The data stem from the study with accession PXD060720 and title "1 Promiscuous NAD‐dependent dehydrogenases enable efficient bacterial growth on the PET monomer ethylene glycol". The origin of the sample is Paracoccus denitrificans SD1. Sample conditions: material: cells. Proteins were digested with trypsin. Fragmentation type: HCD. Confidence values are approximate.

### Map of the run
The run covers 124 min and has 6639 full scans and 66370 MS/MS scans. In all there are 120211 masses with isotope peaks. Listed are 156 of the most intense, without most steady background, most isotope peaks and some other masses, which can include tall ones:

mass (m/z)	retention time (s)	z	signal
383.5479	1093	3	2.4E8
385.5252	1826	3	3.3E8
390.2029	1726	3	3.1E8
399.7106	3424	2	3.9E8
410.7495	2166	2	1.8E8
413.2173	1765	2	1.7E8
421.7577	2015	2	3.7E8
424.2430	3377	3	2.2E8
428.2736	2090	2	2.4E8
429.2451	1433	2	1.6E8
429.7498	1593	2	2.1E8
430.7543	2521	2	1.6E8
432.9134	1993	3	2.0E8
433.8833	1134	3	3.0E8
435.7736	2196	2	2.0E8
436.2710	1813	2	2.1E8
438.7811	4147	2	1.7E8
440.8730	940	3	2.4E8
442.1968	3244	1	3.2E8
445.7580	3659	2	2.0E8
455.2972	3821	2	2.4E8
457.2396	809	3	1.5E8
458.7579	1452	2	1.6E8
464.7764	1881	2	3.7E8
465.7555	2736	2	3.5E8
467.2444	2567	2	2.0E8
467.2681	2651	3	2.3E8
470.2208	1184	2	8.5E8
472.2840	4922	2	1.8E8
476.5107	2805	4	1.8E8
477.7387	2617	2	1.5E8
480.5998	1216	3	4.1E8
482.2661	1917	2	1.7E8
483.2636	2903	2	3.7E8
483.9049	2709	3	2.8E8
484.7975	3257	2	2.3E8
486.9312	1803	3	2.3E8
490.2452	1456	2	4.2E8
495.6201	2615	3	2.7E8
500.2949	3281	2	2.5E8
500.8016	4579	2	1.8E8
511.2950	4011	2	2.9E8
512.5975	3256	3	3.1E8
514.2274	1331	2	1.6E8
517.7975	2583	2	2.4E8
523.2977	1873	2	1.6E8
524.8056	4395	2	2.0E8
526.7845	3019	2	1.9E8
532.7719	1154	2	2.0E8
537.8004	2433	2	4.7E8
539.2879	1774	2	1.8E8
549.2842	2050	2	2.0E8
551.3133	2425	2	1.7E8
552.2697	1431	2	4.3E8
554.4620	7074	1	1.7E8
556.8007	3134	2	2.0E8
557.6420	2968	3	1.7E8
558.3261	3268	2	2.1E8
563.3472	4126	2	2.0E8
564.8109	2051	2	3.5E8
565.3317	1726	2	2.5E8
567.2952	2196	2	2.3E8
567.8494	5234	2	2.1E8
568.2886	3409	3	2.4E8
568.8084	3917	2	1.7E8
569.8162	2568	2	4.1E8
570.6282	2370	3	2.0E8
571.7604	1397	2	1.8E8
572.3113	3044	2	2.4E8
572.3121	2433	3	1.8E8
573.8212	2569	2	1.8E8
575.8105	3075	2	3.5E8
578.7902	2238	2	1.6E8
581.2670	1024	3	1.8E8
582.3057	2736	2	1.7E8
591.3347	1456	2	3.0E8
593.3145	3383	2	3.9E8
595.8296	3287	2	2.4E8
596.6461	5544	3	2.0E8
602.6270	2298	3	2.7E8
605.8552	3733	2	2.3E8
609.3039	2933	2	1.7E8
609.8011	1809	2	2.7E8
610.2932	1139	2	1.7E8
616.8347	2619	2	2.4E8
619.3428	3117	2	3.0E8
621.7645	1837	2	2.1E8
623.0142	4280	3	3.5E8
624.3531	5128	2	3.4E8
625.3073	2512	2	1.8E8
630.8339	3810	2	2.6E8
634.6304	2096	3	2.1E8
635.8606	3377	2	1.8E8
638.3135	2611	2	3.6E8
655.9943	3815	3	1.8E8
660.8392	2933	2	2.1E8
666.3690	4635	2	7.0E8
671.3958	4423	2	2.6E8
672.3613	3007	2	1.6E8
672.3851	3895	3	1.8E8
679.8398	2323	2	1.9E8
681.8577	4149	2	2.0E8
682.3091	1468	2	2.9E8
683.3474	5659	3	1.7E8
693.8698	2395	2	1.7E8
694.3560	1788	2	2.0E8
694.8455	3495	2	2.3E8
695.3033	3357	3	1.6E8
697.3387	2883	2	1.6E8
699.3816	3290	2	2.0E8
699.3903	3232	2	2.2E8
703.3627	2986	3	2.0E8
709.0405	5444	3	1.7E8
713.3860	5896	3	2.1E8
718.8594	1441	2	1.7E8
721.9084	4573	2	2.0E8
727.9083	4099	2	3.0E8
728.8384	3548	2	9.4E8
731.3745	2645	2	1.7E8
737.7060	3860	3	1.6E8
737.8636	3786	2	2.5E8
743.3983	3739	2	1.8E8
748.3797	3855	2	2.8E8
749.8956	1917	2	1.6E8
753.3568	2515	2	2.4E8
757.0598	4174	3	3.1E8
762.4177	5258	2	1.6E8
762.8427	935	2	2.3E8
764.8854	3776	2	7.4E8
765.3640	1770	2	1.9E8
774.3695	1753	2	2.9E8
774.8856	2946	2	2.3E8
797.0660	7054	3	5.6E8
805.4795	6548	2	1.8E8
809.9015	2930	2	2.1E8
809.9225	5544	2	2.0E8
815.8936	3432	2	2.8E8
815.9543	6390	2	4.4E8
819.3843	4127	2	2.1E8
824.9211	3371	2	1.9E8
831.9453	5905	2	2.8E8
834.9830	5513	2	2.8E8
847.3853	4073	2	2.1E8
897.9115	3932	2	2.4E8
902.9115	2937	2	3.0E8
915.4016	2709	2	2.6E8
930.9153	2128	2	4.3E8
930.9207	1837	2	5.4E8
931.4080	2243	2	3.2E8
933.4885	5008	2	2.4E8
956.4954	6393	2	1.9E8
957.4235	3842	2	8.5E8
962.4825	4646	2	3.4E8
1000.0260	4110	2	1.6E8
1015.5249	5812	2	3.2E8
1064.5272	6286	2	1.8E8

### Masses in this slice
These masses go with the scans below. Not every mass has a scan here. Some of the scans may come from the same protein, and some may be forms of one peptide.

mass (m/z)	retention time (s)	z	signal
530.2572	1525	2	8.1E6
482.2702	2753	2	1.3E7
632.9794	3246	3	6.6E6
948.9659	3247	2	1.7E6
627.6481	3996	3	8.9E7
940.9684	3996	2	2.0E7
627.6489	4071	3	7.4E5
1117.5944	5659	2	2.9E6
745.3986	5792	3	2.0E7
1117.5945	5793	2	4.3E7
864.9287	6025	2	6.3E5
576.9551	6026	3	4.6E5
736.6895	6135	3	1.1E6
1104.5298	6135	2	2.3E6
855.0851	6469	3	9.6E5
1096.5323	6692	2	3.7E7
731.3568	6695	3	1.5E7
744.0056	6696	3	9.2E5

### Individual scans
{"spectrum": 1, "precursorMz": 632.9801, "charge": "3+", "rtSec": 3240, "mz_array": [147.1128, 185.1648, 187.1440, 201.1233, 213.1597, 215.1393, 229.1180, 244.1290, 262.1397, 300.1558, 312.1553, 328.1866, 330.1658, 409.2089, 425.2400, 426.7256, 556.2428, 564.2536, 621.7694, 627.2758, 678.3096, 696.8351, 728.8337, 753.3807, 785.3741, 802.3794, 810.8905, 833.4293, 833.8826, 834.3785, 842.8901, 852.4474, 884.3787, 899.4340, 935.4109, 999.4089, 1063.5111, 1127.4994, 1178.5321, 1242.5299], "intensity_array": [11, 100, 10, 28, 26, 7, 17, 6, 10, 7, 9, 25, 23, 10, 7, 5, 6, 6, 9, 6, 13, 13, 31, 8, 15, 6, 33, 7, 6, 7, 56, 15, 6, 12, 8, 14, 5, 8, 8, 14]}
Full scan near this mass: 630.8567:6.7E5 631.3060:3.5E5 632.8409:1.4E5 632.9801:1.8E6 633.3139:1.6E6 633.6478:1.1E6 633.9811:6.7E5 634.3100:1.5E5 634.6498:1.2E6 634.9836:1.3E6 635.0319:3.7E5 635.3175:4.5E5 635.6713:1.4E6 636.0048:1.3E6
Possible sequences:
1) VIDITLDKDEQAM[Oxidation]FDK [high, 99%]
Explained peaks: y1 at 147.1128, a2 at 185.1648, IT-CO internal at 187.1440, ID-CO internal at 201.1233, b2 at 213.1597, IT internal at 215.1393, ID internal at 229.1180, y2-H2O at 244.1290, y2 at 262.1397, DIT-H2O internal at 312.1553, b3 at 328.1866, DIT internal at 330.1658, y3 at 409.2089, y4 at 556.2428, y9++ at 564.2536, y10++ at 621.7694, y5 at 627.2758, y11++ at 678.3096, y12-CH4SO++ at 696.8351, y12++ at 728.8337, y13-CH4SO++ at 753.3807, y13++ at 785.3741, y14-CH4SO++ at 810.8905, y14-H2O++ at 833.8826, y14-NH3++ at 834.3785, y14++ at 842.8901, y7 at 884.3787, y15++ at 899.4340, y8-CH4SO at 935.4109, y8 at 999.4089, y9-CH4SO at 1063.5111, y9 at 1127.4994, y10-CH4SO at 1178.5321, y10 at 1242.5299

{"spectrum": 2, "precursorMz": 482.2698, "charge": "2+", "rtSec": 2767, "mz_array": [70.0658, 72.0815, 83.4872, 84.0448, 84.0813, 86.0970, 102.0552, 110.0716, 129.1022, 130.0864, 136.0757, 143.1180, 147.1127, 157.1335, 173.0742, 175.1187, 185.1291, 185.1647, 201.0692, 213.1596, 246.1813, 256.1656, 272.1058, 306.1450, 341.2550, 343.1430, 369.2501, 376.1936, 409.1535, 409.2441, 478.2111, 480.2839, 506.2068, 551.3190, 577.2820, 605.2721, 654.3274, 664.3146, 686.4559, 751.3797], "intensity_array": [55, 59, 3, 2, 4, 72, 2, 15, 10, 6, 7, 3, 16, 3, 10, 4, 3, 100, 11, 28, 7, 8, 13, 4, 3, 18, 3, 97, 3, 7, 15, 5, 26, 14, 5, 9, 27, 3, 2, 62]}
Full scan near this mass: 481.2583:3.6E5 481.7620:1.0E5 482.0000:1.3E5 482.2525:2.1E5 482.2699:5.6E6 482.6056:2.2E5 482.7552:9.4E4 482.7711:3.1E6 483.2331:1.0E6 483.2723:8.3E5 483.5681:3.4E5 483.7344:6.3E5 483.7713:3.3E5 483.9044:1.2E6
Possible sequences:
1) VLPCAAYVK [fairly high, 90%]
Explained peaks: immonium P at 70.0658, immonium V at 72.0815, immonium K-NH3 at 84.0813, immonium L/I at 86.0970, y1-H2O at 129.1022, y1-NH3 at 130.0864, immonium Y at 136.0757, y1 at 147.1127, PC-CO internal at 173.0742, a2 at 185.1647, PC internal at 201.0692, b2 at 213.1596, y2 at 246.1813, PCA internal at 272.1058, AAY internal at 306.1450, PCAA internal at 343.1430, y7++ at 376.1936, CAAY internal at 409.1535, y3 at 409.2441, y4 at 480.2839, PCAAY internal at 506.2068, y5 at 551.3190, PCAAYV internal at 605.2721, y6 at 654.3274, y7 at 751.3797

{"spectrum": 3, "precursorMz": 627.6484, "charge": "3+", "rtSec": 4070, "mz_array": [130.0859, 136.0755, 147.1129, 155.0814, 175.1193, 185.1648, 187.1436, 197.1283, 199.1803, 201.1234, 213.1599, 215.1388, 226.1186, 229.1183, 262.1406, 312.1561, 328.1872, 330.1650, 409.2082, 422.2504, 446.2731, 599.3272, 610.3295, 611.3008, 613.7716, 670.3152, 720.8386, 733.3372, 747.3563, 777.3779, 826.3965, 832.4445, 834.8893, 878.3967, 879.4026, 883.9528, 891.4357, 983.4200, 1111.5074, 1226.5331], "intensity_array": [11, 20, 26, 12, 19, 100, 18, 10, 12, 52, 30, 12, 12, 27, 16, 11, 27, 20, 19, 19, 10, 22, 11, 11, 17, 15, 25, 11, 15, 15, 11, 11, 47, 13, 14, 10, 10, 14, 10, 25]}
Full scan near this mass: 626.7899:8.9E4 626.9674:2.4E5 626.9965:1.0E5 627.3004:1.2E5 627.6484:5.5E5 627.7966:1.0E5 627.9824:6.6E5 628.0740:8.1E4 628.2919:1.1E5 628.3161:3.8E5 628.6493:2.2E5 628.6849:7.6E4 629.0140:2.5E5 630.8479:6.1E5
Compared with scan 1, this peptide measures about 16.00 Da lighter. The peaks in common include that scan's b2, b3, y1, y2 and y3. Shifted by that mass, divided by the ion's charge: that scan's y8 to 983.4200, y9 to 1111.5074, y10 to 1226.5331, y10++ to 613.7716, y11++ to 670.3152.
Possible sequences:
1) VIDITLDKDEQAMFDK [high, 99%]
Explained peaks: y1-NH3 at 130.0859, y1 at 147.1129, a2 at 185.1648, IT-CO internal at 187.1436, IT-H2O internal at 197.1283, ID-CO internal at 201.1234, b2 at 213.1599, IT internal at 215.1388, ID internal at 229.1183, y2 at 262.1406, DIT-H2O internal at 312.1561, b3 at 328.1872, DIT internal at 330.1650, y3 at 409.2082, y10++ at 613.7716, y11++ at 670.3152, y12++ at 720.8386, y13++ at 777.3779, y14++ at 834.8893, y15++ at 891.4357, y8 at 983.4200, y9 at 1111.5074, y10 at 1226.5331

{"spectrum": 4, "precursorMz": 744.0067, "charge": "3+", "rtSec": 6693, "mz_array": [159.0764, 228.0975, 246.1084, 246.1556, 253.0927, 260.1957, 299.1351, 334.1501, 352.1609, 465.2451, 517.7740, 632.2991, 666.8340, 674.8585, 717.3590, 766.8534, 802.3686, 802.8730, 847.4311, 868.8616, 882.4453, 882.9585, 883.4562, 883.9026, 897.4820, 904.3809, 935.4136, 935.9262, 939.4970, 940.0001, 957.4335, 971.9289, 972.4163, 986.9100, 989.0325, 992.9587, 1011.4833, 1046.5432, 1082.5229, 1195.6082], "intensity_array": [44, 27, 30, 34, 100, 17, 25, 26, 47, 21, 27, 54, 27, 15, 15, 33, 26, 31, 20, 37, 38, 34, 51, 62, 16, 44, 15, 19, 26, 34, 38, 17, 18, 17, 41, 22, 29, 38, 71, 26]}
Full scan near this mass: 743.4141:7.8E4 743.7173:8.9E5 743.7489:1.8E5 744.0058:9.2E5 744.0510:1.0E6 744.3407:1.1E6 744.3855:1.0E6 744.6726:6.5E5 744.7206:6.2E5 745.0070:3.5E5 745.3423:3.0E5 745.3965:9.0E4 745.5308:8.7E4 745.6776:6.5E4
Possible sequences:
1) TGSAFYAPATSAIEMAEAYLK + a calcium ion in place of two protons (+37.947 Da) (site open) [low, 40%]
2) another sequence or form [low, 60%]
Explained peaks: b2 at 159.0764, b3-H2O at 228.0975, b3 at 246.1084, y2 at 260.1957, b4-H2O at 299.1351, y14++ at 766.8534, y15++ at 802.3686, y15++ 13C at 802.8730, y16++ at 883.9026, y17++ at 957.4335, y18++ at 992.9587

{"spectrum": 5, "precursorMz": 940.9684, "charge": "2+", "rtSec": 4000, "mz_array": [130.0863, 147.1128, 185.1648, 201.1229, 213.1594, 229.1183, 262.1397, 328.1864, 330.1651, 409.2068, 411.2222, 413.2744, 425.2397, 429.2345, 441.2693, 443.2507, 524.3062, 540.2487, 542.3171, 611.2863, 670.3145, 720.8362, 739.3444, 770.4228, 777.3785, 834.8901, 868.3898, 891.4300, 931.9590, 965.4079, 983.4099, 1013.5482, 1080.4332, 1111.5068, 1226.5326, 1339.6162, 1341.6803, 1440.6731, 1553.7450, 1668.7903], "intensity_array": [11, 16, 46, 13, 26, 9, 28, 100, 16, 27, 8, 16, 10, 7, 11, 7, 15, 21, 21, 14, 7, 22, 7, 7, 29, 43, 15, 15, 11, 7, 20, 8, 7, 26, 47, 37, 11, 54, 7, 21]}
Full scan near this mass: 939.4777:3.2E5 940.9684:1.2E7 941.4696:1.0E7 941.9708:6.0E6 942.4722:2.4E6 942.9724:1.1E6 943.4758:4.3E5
Same neutral mass as scan 3, in a different charge state. Shared peaks include that scan's y8, y9, y10, y11++, y12++, y13++, y14++ and y15++.
Possible sequences:
1) VIDITLDKDEQAMFDK [high, 99%]
Explained peaks: y1-NH3 at 130.0863, y1 at 147.1128, a2 at 185.1648, ID-CO internal at 201.1229, b2 at 213.1594, ID internal at 229.1183, y2 at 262.1397, b3 at 328.1864, DIT internal at 330.1651, y3 at 409.2068, a4 at 413.2744, b4 at 441.2693, IDIT internal at 443.2507, b5-H2O at 524.3062, y4 at 540.2487, b5 at 542.3171, y5 at 611.2863, y11++ at 670.3145, y12++ at 720.8362, y6 at 739.3444, b7 at 770.4228, y13++ at 777.3785, y14++ at 834.8901, y7 at 868.3898, y15++ at 891.4300, precursor-H2O++ at 931.9590, y8-H2O at 965.4079, y8 at 983.4099, b9 at 1013.5482, y9 at 1111.5068, y10 at 1226.5326, y11 at 1339.6162, b12 at 1341.6803, y12 at 1440.6731, y13 at 1553.7450, y14 at 1668.7903

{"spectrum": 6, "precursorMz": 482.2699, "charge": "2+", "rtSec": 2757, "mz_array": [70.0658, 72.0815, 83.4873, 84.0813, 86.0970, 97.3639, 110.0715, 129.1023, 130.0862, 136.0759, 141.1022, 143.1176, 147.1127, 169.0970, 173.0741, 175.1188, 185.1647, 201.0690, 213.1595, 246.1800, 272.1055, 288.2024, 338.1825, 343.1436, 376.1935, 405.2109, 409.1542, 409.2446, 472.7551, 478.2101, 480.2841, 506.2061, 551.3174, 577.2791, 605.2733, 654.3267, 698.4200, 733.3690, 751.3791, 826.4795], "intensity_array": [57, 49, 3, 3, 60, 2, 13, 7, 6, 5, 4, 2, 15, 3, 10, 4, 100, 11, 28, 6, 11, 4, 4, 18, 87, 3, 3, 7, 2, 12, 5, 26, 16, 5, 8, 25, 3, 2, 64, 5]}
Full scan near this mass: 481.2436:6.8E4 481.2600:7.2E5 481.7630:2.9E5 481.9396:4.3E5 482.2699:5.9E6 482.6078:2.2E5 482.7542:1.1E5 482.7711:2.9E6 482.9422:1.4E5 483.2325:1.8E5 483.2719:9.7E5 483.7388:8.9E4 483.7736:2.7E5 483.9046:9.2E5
Same precursor as scan 2 and at about the same time. The peaks in common include that scan's y1, y2, y3, y4, y5, y6, y7 and y7++.
Possible sequences:
1) VLPCAAYVK [fairly high, 90%]
Explained peaks: immonium P at 70.0658, immonium V at 72.0815, immonium K-NH3 at 84.0813, immonium L/I at 86.0970, y1-H2O at 129.1023, y1-NH3 at 130.0862, immonium Y at 136.0759, y1 at 147.1127, PC-CO internal at 173.0741, a2 at 185.1647, PC internal at 201.0690, b2 at 213.1595, y2 at 246.1800, PCA internal at 272.1055, PCAA internal at 343.1436, y7++ at 376.1935, AAYV internal at 405.2109, CAAY internal at 409.1542, y3 at 409.2446, y4 at 480.2841, PCAAY internal at 506.2061, y5 at 551.3174, PCAAYV internal at 605.2733, y6 at 654.3267, y7 at 751.3791

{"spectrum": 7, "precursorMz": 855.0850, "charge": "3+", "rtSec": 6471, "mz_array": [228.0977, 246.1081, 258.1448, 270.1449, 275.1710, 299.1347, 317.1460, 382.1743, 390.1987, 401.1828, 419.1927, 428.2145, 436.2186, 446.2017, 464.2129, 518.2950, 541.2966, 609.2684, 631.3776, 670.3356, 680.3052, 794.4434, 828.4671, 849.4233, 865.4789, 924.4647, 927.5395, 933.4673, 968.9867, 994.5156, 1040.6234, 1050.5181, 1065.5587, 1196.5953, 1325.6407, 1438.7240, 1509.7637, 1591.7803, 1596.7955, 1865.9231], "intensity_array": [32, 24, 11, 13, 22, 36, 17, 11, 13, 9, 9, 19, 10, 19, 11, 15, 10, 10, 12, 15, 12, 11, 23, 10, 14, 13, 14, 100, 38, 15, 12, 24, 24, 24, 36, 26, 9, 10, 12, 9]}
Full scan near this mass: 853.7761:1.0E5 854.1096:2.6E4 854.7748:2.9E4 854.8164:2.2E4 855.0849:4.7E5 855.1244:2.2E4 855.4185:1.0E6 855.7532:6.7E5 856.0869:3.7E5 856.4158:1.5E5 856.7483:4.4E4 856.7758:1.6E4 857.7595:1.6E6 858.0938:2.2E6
Possible sequences:
1) TGSAFYAPATSAIEMAEAYLKDQK [high, 99%]
Explained peaks: b3-H2O at 228.0977, b3 at 246.1081, y2-NH3 at 258.1448, PAT internal at 270.1449, y2 at 275.1710, b4-H2O at 299.1347, b4 at 317.1460, AFY internal at 382.1743, y3 at 390.1987, PATSA internal at 428.2145, a5 at 436.2186, b5-H2O at 446.2017, b5 at 464.2129, y4 at 518.2950, PATSAI internal at 541.2966, b6-H2O at 609.2684, y5 at 631.3776, b7-H2O at 680.3052, y6 at 794.4434, y15++ at 849.4233, y7 at 865.4789, y17-H2O++ at 924.4647, y17++ at 933.4673, y18++ at 968.9867, y8 at 994.5156, y19++ at 1050.5181, y9 at 1065.5587, y10 at 1196.5953, y11 at 1325.6407, y12 at 1438.7240, y13 at 1509.7637, y14 at 1596.7955, y17 at 1865.9231

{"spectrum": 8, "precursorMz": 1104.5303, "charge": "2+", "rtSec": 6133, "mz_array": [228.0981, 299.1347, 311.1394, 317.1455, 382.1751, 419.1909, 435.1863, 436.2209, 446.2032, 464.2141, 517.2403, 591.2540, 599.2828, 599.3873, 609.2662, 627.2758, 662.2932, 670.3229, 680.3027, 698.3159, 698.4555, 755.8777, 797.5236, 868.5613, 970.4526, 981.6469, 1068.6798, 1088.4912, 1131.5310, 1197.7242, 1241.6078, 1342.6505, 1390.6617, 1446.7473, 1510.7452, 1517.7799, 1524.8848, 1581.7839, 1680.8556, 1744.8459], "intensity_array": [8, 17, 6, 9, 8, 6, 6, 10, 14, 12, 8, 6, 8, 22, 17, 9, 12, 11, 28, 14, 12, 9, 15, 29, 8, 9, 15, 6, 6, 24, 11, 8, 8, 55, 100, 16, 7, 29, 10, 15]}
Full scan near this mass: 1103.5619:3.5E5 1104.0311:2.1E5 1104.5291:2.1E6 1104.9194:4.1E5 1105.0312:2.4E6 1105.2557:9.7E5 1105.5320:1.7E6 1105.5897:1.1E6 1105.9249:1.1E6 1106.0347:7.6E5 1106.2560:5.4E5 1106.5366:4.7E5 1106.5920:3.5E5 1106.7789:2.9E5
Against scan 7, this peptide measures about 355.19 Da lighter. Recurring here: scan 7's b4 and b5. Shifted by that mass, divided by the ion's charge: scan 7's y11 to 970.4526 (y8 here), y14 to 1241.6078 (y11 here), y17 to 1510.7452 (y14 here), y17++ to 755.8777 (y14++ here).
Possible sequences:
1) TGSAFYAPATSAIEM[Oxidation]AEAYLK [fairly high, 90%]
Explained peaks: b3-H2O at 228.0981, b4-H2O at 299.1347, FY internal at 311.1394, b4 at 317.1455, AFY internal at 382.1751, AEAY internal at 435.1863, a5 at 436.2209, b5-H2O at 446.2032, b5 at 464.2141, a6 at 599.2828, b6-H2O at 609.2662, b6 at 627.2758, a7 at 670.3229, b7-H2O at 680.3027, b7 at 698.3159, y14++ at 755.8777, y8 at 970.4526, y11 at 1241.6078, y12 at 1342.6505, y14-CH4SO at 1446.7473, y14 at 1510.7452, y15-CH4SO at 1517.7799, y15 at 1581.7839, y16-CH4SO at 1680.8556, y16 at 1744.8459

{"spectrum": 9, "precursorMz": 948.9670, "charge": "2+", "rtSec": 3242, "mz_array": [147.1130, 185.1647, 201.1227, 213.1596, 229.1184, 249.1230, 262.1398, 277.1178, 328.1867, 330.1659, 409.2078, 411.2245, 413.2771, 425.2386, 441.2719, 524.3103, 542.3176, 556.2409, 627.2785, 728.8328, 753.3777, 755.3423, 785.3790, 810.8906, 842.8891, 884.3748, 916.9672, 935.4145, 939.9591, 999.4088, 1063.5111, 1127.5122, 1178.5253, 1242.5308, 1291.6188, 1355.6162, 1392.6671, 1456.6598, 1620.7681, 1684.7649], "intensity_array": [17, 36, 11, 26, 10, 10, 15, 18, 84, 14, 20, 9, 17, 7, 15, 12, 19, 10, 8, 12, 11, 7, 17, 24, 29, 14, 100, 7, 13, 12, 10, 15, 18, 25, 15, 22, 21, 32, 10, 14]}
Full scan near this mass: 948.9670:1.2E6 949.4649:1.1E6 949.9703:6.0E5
The same neutral mass as scan 1, at another charge and at about the same time. The peaks in common include that scan's y5, y7, y8, y9, y10, y12++, y13++ and y14++.
Possible sequences:
1) VIDITLDKDEQAM[Oxidation]FDK [high, 99%]
Explained peaks: y1 at 147.1130, a2 at 185.1647, ID-CO internal at 201.1227, b2 at 213.1596, ID internal at 229.1184, y2 at 262.1398, b3 at 328.1867, DIT internal at 330.1659, y3 at 409.2078, a4 at 413.2771, b4 at 441.2719, b5-H2O at 524.3103, b5 at 542.3176, y4 at 556.2409, y5 at 627.2785, y12++ at 728.8328, y13-CH4SO++ at 753.3777, y6 at 755.3423, y13++ at 785.3790, y14-CH4SO++ at 810.8906, y14++ at 842.8891, y7 at 884.3748, precursor-CH4SO++ at 916.9672, y8-CH4SO at 935.4145, precursor-H2O++ at 939.9591, y8 at 999.4088, y9-CH4SO at 1063.5111, y9 at 1127.5122, y10-CH4SO at 1178.5253, y10 at 1242.5308, y11-CH4SO at 1291.6188, y11 at 1355.6162, y12-CH4SO at 1392.6671, y12 at 1456.6598, y14-CH4SO at 1620.7681, y14 at 1684.7649

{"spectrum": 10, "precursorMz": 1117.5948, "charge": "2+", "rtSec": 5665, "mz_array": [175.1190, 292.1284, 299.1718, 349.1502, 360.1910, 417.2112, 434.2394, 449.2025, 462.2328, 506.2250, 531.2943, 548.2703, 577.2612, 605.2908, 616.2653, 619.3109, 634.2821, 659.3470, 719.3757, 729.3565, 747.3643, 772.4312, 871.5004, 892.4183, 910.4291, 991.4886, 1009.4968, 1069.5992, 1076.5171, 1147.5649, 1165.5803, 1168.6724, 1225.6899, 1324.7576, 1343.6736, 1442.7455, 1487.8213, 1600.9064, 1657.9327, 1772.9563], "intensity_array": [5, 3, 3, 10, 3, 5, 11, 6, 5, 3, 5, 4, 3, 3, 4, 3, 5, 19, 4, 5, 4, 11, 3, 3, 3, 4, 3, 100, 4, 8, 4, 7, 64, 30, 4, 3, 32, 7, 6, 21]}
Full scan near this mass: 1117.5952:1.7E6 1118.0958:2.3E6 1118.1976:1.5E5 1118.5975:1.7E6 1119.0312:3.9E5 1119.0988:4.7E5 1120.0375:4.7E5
Possible sequences:
1) GAYGLDGLYVGVPTVIGAGGIER [high, 99%]
Explained peaks: y1 at 175.1190, b3 at 292.1284, IGAG internal at 299.1718, b4 at 349.1502, a5 at 434.2394, YGLD internal at 449.2025, b5 at 462.2328, b6 at 577.2612, b7 at 634.2821, y7 at 659.3470, a8 at 719.3757, b8-H2O at 729.3565, b8 at 747.3643, y8 at 772.4312, y9 at 871.5004, b9-H2O at 892.4183, b9 at 910.4291, b10-H2O at 991.4886, b10 at 1009.4968, y11 at 1069.5992, b12 at 1165.5803, y12 at 1168.6724, y13 at 1225.6899, y14 at 1324.7576, y15 at 1487.8213, y16 at 1600.9064, y17 at 1657.9327, y18 at 1772.9563

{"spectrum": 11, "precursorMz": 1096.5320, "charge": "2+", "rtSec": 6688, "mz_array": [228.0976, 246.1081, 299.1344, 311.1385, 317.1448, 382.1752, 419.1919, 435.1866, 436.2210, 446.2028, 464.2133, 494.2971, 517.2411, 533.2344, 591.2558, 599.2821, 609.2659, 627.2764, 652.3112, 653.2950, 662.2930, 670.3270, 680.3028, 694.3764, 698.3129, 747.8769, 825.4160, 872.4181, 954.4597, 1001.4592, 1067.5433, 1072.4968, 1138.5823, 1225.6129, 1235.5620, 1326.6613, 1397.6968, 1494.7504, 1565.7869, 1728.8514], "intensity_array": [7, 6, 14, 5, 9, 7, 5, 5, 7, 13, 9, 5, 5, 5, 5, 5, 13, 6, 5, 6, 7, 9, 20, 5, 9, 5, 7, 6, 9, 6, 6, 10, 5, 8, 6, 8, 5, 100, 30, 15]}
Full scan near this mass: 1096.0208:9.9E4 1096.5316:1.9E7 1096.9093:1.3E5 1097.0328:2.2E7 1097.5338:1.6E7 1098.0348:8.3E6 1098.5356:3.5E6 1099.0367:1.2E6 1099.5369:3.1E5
Against scan 8, the neutral mass is about 16.00 Da lighter. Shared peaks include scan 8's b4, b5, b6 and b7. Moved by the same mass, divided by the ion's charge: scan 8's y8 to 954.4597, y11 to 1225.6129, y12 to 1326.6613, y14 to 1494.7504, y14++ to 747.8769.
Possible sequences:
1) TGSAFYAPATSAIEMAEAYLK [high, 99%]
Explained peaks: b3-H2O at 228.0976, b3 at 246.1081, b4-H2O at 299.1344, FY internal at 311.1385, b4 at 317.1448, AFY internal at 382.1752, AEAY internal at 435.1866, a5 at 436.2210, b5-H2O at 446.2028, b5 at 464.2133, y4 at 494.2971, a6 at 599.2821, b6-H2O at 609.2659, b6 at 627.2764, b7-H2O at 680.3028, y6 at 694.3764, b7 at 698.3129, y14++ at 747.8769, y7 at 825.4160, y8 at 954.4597, y9 at 1067.5433, y10 at 1138.5823, y11 at 1225.6129, y12 at 1326.6613, y13 at 1397.6968, y14 at 1494.7504, y15 at 1565.7869, y16 at 1728.8514

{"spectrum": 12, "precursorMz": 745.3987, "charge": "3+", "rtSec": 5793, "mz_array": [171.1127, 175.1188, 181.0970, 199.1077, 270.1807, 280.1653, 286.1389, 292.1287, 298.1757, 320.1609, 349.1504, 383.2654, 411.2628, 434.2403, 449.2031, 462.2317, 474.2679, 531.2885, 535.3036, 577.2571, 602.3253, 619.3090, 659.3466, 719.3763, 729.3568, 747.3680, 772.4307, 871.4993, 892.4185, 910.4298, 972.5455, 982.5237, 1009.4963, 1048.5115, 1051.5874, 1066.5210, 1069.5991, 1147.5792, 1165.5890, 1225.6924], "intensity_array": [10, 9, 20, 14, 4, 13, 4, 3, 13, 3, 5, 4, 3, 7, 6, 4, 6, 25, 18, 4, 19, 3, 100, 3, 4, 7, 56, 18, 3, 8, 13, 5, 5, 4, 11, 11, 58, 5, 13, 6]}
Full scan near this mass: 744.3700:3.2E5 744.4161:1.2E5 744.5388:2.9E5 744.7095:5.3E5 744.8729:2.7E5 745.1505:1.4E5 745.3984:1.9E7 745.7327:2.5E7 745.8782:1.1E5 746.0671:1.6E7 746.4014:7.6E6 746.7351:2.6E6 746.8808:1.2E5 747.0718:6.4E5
The same neutral mass as scan 10, at another charge, but 2 min later. Shared peaks include that scan's b10, b12, y1, y7, y8, y9, y11 and y13.
Possible sequences:
1) GAYGLDGLYVGVPTVIGAGGIER [high, 99%]
Explained peaks: GL internal at 171.1127, y1 at 175.1188, PT-H2O internal at 181.0970, PT internal at 199.1077, VIG internal at 270.1807, VPT-H2O internal at 280.1653, GLD internal at 286.1389, b3 at 292.1287, VPT internal at 298.1757, YVG internal at 320.1609, b4 at 349.1504, PTVI internal at 411.2628, a5 at 434.2403, YGLD internal at 449.2031, b5 at 462.2317, y4 at 474.2679, y5 at 531.2885, y11++ at 535.3036, b6 at 577.2571, y6 at 602.3253, y7 at 659.3466, a8 at 719.3763, b8-H2O at 729.3568, b8 at 747.3680, y8 at 772.4307, y9 at 871.4993, b9-H2O at 892.4185, b9 at 910.4298, y10 at 972.5455, b10 at 1009.4963, b11-H2O at 1048.5115, y11-H2O at 1051.5874, b11 at 1066.5210, y11 at 1069.5991, b12-H2O at 1147.5792, b12 at 1165.5890, y13 at 1225.6924

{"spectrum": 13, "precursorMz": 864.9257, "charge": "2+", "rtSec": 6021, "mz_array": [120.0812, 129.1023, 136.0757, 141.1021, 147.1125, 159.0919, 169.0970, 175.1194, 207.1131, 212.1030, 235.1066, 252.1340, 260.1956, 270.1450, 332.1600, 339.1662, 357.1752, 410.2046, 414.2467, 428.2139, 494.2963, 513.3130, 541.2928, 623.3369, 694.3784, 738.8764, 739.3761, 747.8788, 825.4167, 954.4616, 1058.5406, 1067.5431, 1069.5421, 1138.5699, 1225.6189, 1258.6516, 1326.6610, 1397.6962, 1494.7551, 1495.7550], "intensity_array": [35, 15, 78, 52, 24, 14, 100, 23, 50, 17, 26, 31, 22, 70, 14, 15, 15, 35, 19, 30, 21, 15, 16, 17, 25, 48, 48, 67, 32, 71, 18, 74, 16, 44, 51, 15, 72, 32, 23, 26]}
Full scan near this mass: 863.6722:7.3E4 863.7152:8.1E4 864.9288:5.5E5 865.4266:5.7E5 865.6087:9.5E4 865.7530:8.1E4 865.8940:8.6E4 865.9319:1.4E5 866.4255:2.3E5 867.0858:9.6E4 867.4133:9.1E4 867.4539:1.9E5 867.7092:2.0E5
Compared with scan 11, this peptide measures about 463.21 Da lighter. Recurring here: scan 11's y8, y9, y10, y11, y12, y13, y14 and y14++. Moved by the same mass: scan 11's b7 to 235.1066 (b2 here).
Possible sequences:
1) YAPATSAIEMAEAYLK [high, 99%]
Explained peaks: y1-H2O at 129.1023, immonium Y at 136.0757, AP-CO internal at 141.1021, y1 at 147.1125, AP internal at 169.0970, a2 at 207.1131, b2 at 235.1066, PAT-H2O internal at 252.1340, y2 at 260.1956, PAT internal at 270.1450, b3 at 332.1600, PATS internal at 357.1752, PATSA internal at 428.2139, y4 at 494.2963, y5 at 623.3369, y6 at 694.3784, y14-H2O++ at 738.8764, y14-H2O++ 13C at 739.3761, y14++ at 747.8788, y7 at 825.4167, y8 at 954.4616, y9 at 1067.5431, y10 at 1138.5699, y11 at 1225.6189, y12 at 1326.6610, y13 at 1397.6962, y14 at 1494.7551, y14 13C at 1495.7550

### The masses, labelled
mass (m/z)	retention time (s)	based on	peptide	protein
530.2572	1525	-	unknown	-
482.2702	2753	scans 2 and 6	VLPCAAYVK	mdh
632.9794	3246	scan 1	VIDITLDKDEQAM[Oxidation]FDK	mdh
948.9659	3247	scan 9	VIDITLDKDEQAM[Oxidation]FDK	mdh
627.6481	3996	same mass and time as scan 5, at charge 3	VIDITLDKDEQAMFDK	mdh
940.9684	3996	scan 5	VIDITLDKDEQAMFDK	mdh
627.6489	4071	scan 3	VIDITLDKDEQAMFDK	mdh
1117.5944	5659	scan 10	GAYGLDGLYVGVPTVIGAGGIER	mdh
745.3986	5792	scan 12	GAYGLDGLYVGVPTVIGAGGIER	mdh
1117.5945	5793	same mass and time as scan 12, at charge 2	GAYGLDGLYVGVPTVIGAGGIER	mdh
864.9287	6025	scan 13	YAPATSAIEMAEAYLK	mdh
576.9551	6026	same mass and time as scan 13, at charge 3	YAPATSAIEMAEAYLK	mdh
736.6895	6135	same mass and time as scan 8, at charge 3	TGSAFYAPATSAIEM[Oxidation]AEAYLK	mdh
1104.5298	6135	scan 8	TGSAFYAPATSAIEM[Oxidation]AEAYLK	mdh
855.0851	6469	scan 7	TGSAFYAPATSAIEMAEAYLKDQK	mdh
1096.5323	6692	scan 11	TGSAFYAPATSAIEMAEAYLK	mdh
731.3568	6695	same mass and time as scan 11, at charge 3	TGSAFYAPATSAIEMAEAYLK	mdh
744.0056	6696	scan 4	TGSAFYAPATSAIEMAEAYLK and a calcium ion in place of two protons (+37.947 Da), position not fixed by the fragments (only a guess)	mdh, if the peptide is right

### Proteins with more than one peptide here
- Scans 1, 2, 3, 5, 6, 7, 8, 9, 10, 11, 12 and 13: 6 peptides of Malate dehydrogenase (mdh, A1AZH9). These scans cover residues 228-251 and 253-300 of its 320 residues. Scan 4 may belong here too.